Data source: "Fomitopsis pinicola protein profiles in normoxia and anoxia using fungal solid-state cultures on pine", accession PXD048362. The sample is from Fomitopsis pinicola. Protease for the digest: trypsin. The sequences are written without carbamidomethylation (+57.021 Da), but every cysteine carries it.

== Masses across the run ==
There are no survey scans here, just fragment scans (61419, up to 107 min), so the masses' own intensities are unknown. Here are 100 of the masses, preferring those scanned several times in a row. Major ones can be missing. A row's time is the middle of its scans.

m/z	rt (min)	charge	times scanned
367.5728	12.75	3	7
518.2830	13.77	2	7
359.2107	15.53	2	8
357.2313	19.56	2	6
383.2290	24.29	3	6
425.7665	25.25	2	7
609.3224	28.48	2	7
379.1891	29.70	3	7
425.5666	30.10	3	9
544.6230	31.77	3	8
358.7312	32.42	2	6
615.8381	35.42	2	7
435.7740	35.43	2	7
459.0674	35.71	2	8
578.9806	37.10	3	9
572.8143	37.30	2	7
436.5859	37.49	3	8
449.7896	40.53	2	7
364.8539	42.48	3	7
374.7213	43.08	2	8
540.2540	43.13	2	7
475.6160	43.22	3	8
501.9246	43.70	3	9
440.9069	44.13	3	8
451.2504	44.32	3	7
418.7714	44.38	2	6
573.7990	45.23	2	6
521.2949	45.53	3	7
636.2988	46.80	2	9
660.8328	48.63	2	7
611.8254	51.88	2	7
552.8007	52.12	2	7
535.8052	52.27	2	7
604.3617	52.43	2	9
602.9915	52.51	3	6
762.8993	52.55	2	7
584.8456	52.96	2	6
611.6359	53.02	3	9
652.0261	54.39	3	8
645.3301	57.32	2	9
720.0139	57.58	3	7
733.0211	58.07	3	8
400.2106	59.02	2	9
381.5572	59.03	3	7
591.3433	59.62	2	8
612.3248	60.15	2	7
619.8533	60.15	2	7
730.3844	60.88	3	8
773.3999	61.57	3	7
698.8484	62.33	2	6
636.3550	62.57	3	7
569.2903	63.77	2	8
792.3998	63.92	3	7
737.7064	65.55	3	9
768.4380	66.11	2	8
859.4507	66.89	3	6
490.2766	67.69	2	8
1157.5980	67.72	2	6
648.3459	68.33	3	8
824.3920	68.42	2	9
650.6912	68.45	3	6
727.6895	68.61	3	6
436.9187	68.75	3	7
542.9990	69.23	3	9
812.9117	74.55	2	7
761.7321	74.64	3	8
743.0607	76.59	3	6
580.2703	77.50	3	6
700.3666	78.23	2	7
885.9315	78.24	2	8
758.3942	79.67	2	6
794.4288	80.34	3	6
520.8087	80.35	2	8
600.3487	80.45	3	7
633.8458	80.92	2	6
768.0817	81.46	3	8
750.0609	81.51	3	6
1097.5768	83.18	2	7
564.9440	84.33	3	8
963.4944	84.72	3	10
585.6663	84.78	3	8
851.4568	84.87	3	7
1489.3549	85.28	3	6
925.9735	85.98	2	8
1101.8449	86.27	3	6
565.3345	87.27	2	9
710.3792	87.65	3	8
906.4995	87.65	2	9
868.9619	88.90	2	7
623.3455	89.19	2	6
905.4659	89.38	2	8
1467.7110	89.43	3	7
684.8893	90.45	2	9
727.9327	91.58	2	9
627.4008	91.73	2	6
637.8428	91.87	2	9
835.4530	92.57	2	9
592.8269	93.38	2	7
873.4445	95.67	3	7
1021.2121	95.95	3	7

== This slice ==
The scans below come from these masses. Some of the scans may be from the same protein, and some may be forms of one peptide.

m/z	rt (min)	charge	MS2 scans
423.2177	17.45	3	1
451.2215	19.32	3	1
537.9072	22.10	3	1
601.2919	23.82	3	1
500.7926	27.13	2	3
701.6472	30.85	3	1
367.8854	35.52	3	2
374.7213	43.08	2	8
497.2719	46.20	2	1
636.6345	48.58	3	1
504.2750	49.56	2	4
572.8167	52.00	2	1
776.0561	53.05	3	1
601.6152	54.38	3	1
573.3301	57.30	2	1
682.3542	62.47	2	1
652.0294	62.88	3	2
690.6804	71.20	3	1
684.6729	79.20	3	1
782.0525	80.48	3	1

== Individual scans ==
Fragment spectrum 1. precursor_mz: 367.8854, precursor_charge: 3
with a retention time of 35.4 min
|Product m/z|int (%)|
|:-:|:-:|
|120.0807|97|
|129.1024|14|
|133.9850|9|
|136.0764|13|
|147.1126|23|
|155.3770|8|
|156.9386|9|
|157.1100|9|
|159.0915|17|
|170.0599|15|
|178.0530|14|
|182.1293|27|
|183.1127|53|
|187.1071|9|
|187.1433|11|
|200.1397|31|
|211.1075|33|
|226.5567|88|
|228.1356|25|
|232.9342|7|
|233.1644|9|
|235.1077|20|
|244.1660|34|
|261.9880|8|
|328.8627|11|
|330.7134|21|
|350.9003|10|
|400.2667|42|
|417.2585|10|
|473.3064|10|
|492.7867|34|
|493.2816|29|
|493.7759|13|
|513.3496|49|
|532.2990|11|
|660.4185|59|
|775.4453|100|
Putative peptide: VQVDFIRPK [very high]
Fragment assignments: 147.1126 -> y1, 244.1660 -> y2, 400.2667 -> y3, 513.3496 -> y4, 660.4185 -> y5, 330.7134 -> y5(2+), 775.4453 -> y6, 228.1356 -> b2, 129.1024 -> y1-H2O, 492.7867 -> y8-H2O(2+), 493.2816 -> y8-NH3(2+), 211.1075 -> b2-NH3, 200.1397 -> a2, 417.2585 -> FIR internal, 120.0807 -> Imm-F

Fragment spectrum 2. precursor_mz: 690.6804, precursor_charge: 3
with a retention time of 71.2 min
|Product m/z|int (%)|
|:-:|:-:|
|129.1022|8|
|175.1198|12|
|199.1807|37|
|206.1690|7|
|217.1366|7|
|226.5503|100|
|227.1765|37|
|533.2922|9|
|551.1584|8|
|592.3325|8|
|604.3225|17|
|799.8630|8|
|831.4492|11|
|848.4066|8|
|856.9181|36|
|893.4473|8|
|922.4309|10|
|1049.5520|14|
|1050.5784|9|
Putative peptide: LLMPEGDHQFANIAMAGVR [high]
Fragment assignments: 175.1198 -> y1, 533.2922 -> y5, 604.3225 -> y6, 831.4492 -> y8, 1049.5520 -> y10, 856.9181 -> y16(2+), 922.4309 -> y17(2+), 227.1765 -> b2, 799.8630 -> y15-NH3(2+), 848.4066 -> y16-NH3(2+), 199.1807 -> a2

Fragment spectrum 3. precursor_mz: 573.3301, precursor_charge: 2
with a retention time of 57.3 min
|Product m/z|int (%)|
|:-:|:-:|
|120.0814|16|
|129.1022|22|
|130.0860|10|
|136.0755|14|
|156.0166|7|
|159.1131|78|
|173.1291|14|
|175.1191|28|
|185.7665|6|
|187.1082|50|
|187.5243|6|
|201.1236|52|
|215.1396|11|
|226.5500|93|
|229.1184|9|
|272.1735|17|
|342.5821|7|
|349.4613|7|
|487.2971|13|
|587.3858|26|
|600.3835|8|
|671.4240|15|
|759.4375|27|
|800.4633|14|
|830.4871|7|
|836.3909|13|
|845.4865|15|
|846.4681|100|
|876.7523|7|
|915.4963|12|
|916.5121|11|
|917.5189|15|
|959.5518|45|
Putative peptide: SVISGDSLVLR [high]
Fragment assignments: 175.1191 -> y1, 587.3858 -> y5, 759.4375 -> y7, 846.4681 -> y8, 959.5518 -> y9, 187.1082 -> b2, 159.1131 -> a2, 173.1291 -> IS-CO internal, 201.1236 -> IS internal
Likely also present: DLDEAIALQR, charge 2, m/z 572.30; its peaks: 229.1184 -> b2, 487.2971 -> y4, 600.3835 -> y5, 671.4240 -> y6, 800.4633 -> y7, 915.4963 -> y8

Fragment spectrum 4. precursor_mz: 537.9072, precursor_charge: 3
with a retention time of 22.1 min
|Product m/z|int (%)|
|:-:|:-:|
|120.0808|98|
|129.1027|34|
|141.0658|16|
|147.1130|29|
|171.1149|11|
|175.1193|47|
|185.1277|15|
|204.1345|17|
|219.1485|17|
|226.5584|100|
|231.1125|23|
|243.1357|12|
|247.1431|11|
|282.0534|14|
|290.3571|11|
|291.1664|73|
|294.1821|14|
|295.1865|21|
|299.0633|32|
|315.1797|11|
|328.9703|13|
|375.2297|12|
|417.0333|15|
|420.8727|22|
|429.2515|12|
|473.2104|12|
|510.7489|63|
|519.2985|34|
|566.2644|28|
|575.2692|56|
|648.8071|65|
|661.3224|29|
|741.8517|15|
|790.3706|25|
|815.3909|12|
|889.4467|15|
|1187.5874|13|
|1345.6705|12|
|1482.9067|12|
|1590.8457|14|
Putative peptide: EGEFEERECATVR [high]
Fragment assignments: 175.1193 -> y1, 510.7489 -> y8(2+), 575.2692 -> y9(2+), 648.8071 -> y10(2+), 429.2515 -> y4-NH3, 566.2644 -> y9-H2O(2+), 120.0808 -> Imm-F

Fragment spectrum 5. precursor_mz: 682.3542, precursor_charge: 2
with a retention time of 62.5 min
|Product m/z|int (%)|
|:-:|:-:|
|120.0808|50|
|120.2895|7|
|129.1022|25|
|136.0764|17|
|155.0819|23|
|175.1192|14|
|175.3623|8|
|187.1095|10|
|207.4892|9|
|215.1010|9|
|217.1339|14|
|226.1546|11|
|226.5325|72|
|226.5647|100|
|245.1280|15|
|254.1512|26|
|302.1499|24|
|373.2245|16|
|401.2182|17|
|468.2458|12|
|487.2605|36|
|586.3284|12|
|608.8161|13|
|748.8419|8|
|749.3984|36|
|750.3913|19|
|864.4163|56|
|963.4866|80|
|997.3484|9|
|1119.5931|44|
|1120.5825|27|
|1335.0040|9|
Putative peptide: FPGVVDYVPAGSR [very high]
Fragment assignments: 175.1192 -> y1, 487.2605 -> y5, 586.3284 -> y6, 749.3984 -> y7, 864.4163 -> y8, 963.4866 -> y9, 1119.5931 -> y11, 608.8161 -> y12(2+), 245.1280 -> b2, 302.1499 -> b3, 401.2182 -> b4, 217.1339 -> a2, 373.2245 -> a4, 155.0819 -> PG internal, 215.1010 -> VD internal, 254.1512 -> PGV internal, 468.2458 -> PGVVD internal, 120.0808 -> Imm-F, 136.0764 -> Imm-Y

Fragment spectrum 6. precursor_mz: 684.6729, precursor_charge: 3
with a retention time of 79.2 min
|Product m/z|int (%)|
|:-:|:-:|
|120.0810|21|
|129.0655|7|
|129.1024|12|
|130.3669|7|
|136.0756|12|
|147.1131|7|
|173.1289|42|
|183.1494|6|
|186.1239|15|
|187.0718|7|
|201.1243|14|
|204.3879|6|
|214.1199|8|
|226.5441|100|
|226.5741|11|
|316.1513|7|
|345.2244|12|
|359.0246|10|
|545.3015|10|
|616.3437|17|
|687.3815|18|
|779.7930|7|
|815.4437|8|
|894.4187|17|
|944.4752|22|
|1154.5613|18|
Putative peptide: SLDYDKLMAAEQAAAEGLR [high]
Fragment assignments: 345.2244 -> y3, 545.3015 -> y5, 616.3437 -> y6, 687.3815 -> y7, 815.4437 -> y8, 944.4752 -> y9, 201.1243 -> b2, 316.1513 -> b3, 173.1289 -> a2, 214.1199 -> AAA internal, 136.0756 -> Imm-Y

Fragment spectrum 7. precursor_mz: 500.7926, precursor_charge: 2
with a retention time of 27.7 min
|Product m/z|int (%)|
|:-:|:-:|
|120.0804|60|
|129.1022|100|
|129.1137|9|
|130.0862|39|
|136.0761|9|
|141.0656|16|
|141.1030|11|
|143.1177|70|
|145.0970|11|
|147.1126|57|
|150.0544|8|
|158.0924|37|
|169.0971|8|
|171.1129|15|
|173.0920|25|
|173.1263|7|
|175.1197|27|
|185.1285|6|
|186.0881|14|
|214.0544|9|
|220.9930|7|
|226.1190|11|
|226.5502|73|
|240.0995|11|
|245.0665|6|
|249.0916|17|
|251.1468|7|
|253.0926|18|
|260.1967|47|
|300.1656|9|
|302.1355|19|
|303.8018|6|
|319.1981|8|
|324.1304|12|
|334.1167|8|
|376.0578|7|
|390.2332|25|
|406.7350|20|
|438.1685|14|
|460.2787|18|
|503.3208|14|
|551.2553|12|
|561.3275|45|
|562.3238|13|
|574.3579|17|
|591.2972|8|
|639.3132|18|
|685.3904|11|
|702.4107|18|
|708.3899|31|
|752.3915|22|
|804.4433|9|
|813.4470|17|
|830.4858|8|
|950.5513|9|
Putative peptide: GLQQAIATAK [very high]
Fragment assignments: 147.1126 -> y1, 319.1981 -> y3, 390.2332 -> y4, 503.3208 -> y5, 574.3579 -> y6, 702.4107 -> y7, 830.4858 -> y8, 171.1129 -> b2, 129.1022 -> y1-H2O, 130.0862 -> y1-NH3, 685.3904 -> y7-NH3, 813.4470 -> y8-NH3, 406.7350 -> y8-H2O(2+), 143.1177 -> a2
Likely also present: NADHLNKFTAELK, charge 3, m/z 500.93; its peaks: 186.0881 -> b2, 260.1967 -> y2, 460.2787 -> y4, 551.2553 -> b5, 561.3275 -> y5, 708.3899 -> y6

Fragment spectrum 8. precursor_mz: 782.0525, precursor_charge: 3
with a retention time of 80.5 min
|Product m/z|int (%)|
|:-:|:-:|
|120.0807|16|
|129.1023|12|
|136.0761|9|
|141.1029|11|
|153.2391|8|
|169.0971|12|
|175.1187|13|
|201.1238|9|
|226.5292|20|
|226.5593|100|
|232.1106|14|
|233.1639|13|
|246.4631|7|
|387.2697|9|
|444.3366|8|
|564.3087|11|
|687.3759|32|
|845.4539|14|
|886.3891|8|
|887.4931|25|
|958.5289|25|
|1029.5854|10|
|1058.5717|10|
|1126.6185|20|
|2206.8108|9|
Putative peptide: LFDPSDAAAQSDPAASINADLVR [high]
Fragment assignments: 175.1187 -> y1, 387.2697 -> y3, 687.3759 -> y6, 887.4931 -> y8, 958.5289 -> y9, 1126.6185 -> y11, 233.1639 -> a2, 120.0807 -> Imm-F

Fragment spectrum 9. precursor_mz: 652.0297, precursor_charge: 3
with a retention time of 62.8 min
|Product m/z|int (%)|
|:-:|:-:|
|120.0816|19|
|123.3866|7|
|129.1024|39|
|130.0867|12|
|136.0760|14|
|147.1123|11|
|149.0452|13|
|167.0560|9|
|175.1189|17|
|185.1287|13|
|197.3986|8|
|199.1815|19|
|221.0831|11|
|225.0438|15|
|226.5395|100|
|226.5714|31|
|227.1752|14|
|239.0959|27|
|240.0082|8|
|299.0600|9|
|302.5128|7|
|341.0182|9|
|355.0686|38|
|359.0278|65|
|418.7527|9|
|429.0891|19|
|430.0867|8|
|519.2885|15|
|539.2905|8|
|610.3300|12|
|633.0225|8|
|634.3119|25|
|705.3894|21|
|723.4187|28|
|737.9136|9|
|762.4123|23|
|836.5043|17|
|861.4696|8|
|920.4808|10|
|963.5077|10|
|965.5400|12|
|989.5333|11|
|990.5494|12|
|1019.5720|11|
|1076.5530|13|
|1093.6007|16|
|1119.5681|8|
Putative peptide: GRPLDAIIEQVKDGSTVR [very high]
Fragment assignments: 175.1189 -> y1, 519.2885 -> y5, 634.3119 -> y6, 762.4123 -> y7, 861.4696 -> y8, 989.5333 -> y9, 633.0225 -> y17(3+), 539.2905 -> b5, 610.3300 -> b6, 723.4187 -> b7, 836.5043 -> b8, 418.7527 -> b8(2+), 965.5400 -> b9, 1093.6007 -> b10, 1076.5530 -> b10-NH3, 737.9136 -> b14-H2O(2+)

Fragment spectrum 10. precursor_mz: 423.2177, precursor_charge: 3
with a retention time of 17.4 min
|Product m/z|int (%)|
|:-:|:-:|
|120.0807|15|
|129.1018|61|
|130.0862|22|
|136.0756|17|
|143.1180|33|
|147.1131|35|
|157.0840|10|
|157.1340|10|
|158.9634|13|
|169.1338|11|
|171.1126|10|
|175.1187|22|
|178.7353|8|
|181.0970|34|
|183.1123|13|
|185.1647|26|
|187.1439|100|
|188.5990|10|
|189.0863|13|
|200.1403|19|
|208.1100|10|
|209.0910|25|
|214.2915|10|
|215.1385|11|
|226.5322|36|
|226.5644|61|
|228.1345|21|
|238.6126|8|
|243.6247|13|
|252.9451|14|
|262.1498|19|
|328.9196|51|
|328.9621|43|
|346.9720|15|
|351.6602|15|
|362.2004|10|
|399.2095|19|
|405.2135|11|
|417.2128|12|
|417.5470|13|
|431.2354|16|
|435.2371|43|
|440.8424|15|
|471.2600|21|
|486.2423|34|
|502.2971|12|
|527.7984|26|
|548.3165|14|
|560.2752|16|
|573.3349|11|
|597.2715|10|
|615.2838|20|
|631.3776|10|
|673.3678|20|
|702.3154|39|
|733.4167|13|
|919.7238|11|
Putative peptide: QPLNISESHSR [very high]
Fragment assignments: 175.1187 -> y1, 262.1498 -> y2, 399.2095 -> y3, 486.2423 -> y4, 243.6247 -> y4(2+), 615.2838 -> y5, 702.3154 -> y6, 351.6602 -> y6(2+), 597.2715 -> y5-H2O, 208.1100 -> b2-H2O, 209.0910 -> b2-NH3, 435.2371 -> b4-H2O, 548.3165 -> b5-H2O, 417.2128 -> prec-H2O(3+), 417.5470 -> prec-H2O(3+) 13C

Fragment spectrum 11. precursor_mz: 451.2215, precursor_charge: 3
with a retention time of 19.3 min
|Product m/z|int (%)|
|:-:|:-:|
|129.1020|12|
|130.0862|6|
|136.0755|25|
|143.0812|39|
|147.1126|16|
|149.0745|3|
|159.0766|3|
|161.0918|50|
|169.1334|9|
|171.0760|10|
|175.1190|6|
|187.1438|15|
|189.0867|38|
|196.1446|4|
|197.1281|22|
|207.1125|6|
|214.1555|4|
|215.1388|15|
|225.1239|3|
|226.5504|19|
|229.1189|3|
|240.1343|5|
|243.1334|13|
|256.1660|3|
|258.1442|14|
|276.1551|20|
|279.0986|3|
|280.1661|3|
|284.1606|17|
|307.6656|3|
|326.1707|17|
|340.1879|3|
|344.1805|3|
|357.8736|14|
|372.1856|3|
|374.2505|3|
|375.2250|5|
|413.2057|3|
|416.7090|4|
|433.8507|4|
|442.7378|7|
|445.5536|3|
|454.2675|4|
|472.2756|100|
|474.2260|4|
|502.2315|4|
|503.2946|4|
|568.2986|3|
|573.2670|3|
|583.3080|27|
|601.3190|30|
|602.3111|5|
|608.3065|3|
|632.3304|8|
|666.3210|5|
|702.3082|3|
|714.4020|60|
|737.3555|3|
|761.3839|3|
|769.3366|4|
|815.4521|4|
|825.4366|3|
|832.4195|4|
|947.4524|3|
Putative peptide: QLYDAEEEAKR [high]
Fragment assignments: 175.1190 -> y1, 374.2505 -> y3, 503.2946 -> y4, 632.3304 -> y5, 761.3839 -> y6, 832.4195 -> y7, 416.7090 -> y7(2+), 947.4524 -> y8, 474.2260 -> y8(2+), 307.6656 -> y5-H2O(2+), 372.1856 -> y6-H2O(2+), 225.1239 -> b2-NH3, 502.2315 -> b4-H2O, 573.2670 -> b5-H2O, 702.3082 -> b6-H2O, 214.1555 -> a2, 445.5536 -> prec-NH3(3+), 136.0755 -> Imm-Y

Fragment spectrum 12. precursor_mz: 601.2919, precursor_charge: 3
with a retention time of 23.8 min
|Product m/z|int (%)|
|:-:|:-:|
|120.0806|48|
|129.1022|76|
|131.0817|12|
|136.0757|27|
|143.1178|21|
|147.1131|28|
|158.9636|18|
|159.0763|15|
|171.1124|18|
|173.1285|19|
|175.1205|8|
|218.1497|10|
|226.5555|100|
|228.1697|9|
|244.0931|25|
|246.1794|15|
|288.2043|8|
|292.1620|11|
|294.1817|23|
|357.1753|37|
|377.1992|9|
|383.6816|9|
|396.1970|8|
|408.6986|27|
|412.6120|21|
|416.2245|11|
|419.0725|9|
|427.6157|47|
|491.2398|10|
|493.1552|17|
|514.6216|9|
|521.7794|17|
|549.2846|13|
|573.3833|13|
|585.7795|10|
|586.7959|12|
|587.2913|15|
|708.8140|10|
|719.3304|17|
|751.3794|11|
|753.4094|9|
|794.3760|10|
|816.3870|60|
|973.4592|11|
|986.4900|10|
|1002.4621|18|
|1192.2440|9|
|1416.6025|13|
Putative peptide: VASKPGETSEPWGEEAK [high]
Fragment assignments: 147.1131 -> y1, 218.1497 -> y2, 719.3304 -> y6, 816.3870 -> y7, 408.6986 -> y7(2+), 1416.6025 -> y13, 708.8140 -> y13(2+), 171.1124 -> b2, 986.4900 -> b10, 129.1022 -> y1-H2O, 377.1992 -> b8-NH3(2+), 143.1178 -> a2

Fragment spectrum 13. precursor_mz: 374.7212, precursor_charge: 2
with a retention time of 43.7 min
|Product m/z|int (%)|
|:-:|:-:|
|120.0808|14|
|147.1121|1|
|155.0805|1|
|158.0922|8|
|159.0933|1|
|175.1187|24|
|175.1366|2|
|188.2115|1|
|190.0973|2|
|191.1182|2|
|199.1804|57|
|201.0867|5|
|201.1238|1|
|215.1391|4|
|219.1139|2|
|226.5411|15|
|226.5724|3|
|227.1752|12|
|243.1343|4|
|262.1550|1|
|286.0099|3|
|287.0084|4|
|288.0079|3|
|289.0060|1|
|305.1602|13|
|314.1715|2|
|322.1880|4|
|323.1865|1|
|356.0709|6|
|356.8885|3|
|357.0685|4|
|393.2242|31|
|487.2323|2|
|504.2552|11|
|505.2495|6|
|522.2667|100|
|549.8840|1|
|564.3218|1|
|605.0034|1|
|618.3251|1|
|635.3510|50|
Putative peptide: not identified

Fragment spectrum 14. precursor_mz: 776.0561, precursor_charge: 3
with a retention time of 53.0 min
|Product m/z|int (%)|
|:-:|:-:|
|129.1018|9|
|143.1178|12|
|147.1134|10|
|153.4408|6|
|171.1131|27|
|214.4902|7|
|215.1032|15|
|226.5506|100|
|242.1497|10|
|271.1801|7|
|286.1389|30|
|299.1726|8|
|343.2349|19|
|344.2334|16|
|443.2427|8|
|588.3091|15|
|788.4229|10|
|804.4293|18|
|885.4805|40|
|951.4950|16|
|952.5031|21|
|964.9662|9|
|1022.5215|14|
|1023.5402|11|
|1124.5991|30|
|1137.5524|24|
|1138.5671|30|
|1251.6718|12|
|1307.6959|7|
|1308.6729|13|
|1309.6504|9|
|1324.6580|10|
Putative peptide: VDALSDADSKAEPAAPSIGLENR [high]
Fragment assignments: 588.3091 -> y5, 788.4229 -> y7, 885.4805 -> y8, 443.2427 -> y8(2+), 1124.5991 -> y11, 215.1032 -> b2, 286.1389 -> b3

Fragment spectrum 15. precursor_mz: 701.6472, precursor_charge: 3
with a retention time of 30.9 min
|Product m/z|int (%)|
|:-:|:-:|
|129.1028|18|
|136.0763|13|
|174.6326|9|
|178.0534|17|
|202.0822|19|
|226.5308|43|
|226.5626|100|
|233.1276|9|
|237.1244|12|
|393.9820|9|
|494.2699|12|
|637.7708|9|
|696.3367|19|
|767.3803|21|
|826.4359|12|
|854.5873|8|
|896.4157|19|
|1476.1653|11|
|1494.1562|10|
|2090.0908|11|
Putative peptide: NSSEKSEPYGQEASDFATR [high]
Fragment assignments: 494.2699 -> y4, 696.3367 -> y6, 767.3803 -> y7, 896.4157 -> y8, 202.0822 -> b2, 136.0763 -> Imm-Y

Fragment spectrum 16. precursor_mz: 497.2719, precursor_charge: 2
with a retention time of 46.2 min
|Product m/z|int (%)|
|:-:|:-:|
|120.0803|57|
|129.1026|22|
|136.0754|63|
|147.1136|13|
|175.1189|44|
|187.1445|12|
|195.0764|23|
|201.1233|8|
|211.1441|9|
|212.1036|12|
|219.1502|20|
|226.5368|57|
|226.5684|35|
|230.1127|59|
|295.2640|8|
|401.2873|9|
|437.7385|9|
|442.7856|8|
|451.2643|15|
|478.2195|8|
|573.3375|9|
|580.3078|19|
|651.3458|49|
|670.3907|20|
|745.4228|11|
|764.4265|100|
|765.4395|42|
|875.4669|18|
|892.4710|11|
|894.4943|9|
Putative peptide: TQLAEYLR [very high]
Fragment assignments: 175.1189 -> y1, 451.2643 -> y3, 580.3078 -> y4, 651.3458 -> y5, 764.4265 -> y6, 230.1127 -> b2, 875.4669 -> y7-NH3, 437.7385 -> y7-H2O(2+), 212.1036 -> b2-H2O, 136.0754 -> Imm-Y

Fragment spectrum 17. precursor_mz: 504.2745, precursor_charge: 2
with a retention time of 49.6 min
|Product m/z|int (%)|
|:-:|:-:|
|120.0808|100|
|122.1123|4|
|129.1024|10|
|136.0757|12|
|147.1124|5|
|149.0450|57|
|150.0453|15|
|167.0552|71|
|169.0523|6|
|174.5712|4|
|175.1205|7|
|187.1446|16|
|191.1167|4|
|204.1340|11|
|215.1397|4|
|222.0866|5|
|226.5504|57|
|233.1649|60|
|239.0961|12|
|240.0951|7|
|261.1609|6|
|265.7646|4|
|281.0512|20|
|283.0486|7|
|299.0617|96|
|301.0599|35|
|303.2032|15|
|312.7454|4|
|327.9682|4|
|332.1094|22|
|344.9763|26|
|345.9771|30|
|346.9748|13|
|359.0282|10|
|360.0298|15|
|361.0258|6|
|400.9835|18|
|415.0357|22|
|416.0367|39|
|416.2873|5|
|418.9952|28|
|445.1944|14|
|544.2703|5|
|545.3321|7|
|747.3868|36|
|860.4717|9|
Putative peptide: FLSDEIVGK [very high]
Fragment assignments: 147.1124 -> y1, 204.1340 -> y2, 303.2032 -> y3, 416.2873 -> y4, 545.3321 -> y5, 747.3868 -> y7, 860.4717 -> y8, 261.1609 -> b2, 129.1024 -> y1-H2O, 233.1649 -> a2, 332.1094 -> SDE internal, 445.1944 -> LSDE internal, 120.0808 -> Imm-F

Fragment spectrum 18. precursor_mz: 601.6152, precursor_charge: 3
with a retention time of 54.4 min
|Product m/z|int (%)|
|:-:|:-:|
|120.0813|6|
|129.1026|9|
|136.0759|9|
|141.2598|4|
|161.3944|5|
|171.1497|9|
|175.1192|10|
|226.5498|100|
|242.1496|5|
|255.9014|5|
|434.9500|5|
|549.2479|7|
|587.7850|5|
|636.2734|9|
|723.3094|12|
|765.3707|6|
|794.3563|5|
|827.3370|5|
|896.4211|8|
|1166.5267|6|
Putative peptide: VVDWHAGMLASSGGMER [very high]
Fragment assignments: 175.1192 -> y1, 549.2479 -> y5, 636.2734 -> y6, 723.3094 -> y7, 794.3563 -> y8, 1166.5267 -> y12, 765.3707 -> b7, 896.4211 -> b8, 171.1497 -> a2

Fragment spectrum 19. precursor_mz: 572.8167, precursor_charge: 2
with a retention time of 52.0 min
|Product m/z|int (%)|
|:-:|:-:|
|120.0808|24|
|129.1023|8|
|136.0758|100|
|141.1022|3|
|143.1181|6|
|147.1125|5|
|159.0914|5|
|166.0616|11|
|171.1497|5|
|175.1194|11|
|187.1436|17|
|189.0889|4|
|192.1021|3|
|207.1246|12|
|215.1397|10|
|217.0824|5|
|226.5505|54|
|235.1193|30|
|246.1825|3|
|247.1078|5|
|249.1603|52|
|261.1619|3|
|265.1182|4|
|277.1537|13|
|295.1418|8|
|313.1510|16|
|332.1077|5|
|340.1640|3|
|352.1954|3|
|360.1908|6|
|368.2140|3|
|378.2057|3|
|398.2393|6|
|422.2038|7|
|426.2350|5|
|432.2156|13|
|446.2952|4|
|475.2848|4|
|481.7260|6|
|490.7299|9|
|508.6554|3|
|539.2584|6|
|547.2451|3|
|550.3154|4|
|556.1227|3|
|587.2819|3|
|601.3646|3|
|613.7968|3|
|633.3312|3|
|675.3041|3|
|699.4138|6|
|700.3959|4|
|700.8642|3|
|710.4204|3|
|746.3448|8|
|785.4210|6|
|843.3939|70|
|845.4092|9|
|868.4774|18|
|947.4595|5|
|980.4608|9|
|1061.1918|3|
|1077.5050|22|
Putative peptide: YLSAYTSIVK [high]
Fragment assignments: 147.1125 -> y1, 246.1825 -> y2, 446.2952 -> y4, 710.4204 -> y6, 868.4774 -> y8, 277.1537 -> b2, 129.1023 -> y1-H2O, 426.2350 -> y8-NH3(2+), 249.1603 -> a2, 136.0758 -> Imm-Y
Likely also present: LYTLFPHPAQDAGER, charge 3, m/z 572.29; its peaks: 175.1194 -> y1, 547.2451 -> y5, 675.3041 -> y6, 746.3448 -> y7, 843.3939 -> y8, 1077.5050 -> y10

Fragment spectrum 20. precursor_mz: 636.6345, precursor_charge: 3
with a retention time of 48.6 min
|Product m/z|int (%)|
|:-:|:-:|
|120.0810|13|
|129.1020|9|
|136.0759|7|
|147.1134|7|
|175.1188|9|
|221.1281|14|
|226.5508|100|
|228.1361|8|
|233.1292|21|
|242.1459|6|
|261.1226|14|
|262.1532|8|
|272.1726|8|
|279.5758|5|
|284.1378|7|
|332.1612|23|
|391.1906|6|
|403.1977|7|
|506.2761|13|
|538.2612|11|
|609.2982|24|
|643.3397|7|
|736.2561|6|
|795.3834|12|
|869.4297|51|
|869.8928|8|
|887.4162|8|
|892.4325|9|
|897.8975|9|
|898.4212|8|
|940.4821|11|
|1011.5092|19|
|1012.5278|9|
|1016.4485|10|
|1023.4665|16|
Putative peptide: LGTQSREDEPWAFESR [very high]
Fragment assignments: 175.1188 -> y1, 262.1532 -> y2, 391.1906 -> y3, 538.2612 -> y4, 609.2982 -> y5, 795.3834 -> y6, 892.4325 -> y7, 897.8975 -> y15(2+), 643.3397 -> b6, 887.4162 -> b8, 1016.4485 -> b9, 261.1226 -> y4-NH3(2+), 120.0810 -> Imm-F

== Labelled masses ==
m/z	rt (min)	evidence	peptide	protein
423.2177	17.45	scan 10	QPLNISESHSR	Transcription factor (S8DUM3)
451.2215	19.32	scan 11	QLYDAEEEAKR	Transcription factor (S8DUM3)
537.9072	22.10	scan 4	EGEFEERECATVR	Transcription factor (S8DUM3)
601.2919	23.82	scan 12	VASKPGETSEPWGEEAK	Transcription factor (S8DUM3)
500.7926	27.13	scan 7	GLQQAIATAK	Transcription factor (S8DUM3)
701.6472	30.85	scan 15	NSSEKSEPYGQEASDFATR	Transcription factor (S8DUM3)
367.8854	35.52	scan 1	VQVDFIRPK	Transcription factor (S8DUM3)
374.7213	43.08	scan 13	unknown	-
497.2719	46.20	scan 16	TQLAEYLR	Nucleolar protein 58 (S8FXZ5)
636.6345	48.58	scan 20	LGTQSREDEPWAFESR	Transcription factor (S8DUM3)
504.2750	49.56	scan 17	FLSDEIVGK	Nucleolar protein 58 (S8FXZ5)
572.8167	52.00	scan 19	YLSAYTSIVK	Transcription factor (S8DUM3)
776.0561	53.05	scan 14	VDALSDADSKAEPAAPSIGLENR	Nucleolar protein 58 (S8FXZ5)
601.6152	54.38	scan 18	VVDWHAGMLASSGGMER	Transcription factor (S8DUM3)
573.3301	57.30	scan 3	SVISGDSLVLR	Transcription factor (S8DUM3)
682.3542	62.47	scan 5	FPGVVDYVPAGSR	Transcription factor (S8DUM3)
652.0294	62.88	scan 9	GRPLDAIIEQVKDGSTVR	Transcription factor (S8DUM3)
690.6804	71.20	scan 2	LLMPEGDHQFANIAMAGVR	Transcription factor (S8DUM3)
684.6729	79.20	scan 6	SLDYDKLMAAEQAAAEGLR	Transcription factor (S8DUM3)
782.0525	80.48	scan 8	LFDPSDAAAQSDPAASINADLVR	Transcription factor (S8DUM3)

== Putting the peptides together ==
- Scans 1, 2, 3, 4, 5, 6, 7, 8, 9, 10, 11, 12, 15, 18, 19 and 20: 16 peptides of Transcription factor (FOMPIDRAFT_1038218, S8DUM3, Fomitopsis schrenkii). These scans cover residues 9-19, 44-59, 167-184, 187-205, 209-225, 289-305, 406-427, 458-476, 489-499, 513-525, 552-570, 627-637, 832-854 and 867-886 of its 902 residues.
- Scans 14, 16 and 17: 3 peptides of Nucleolar protein 58 (FOMPIDRAFT_1159146, S8FXZ5, Fomitopsis schrenkii). These scans cover residues 74-82, 270-277 and 373-395 of its 570 residues.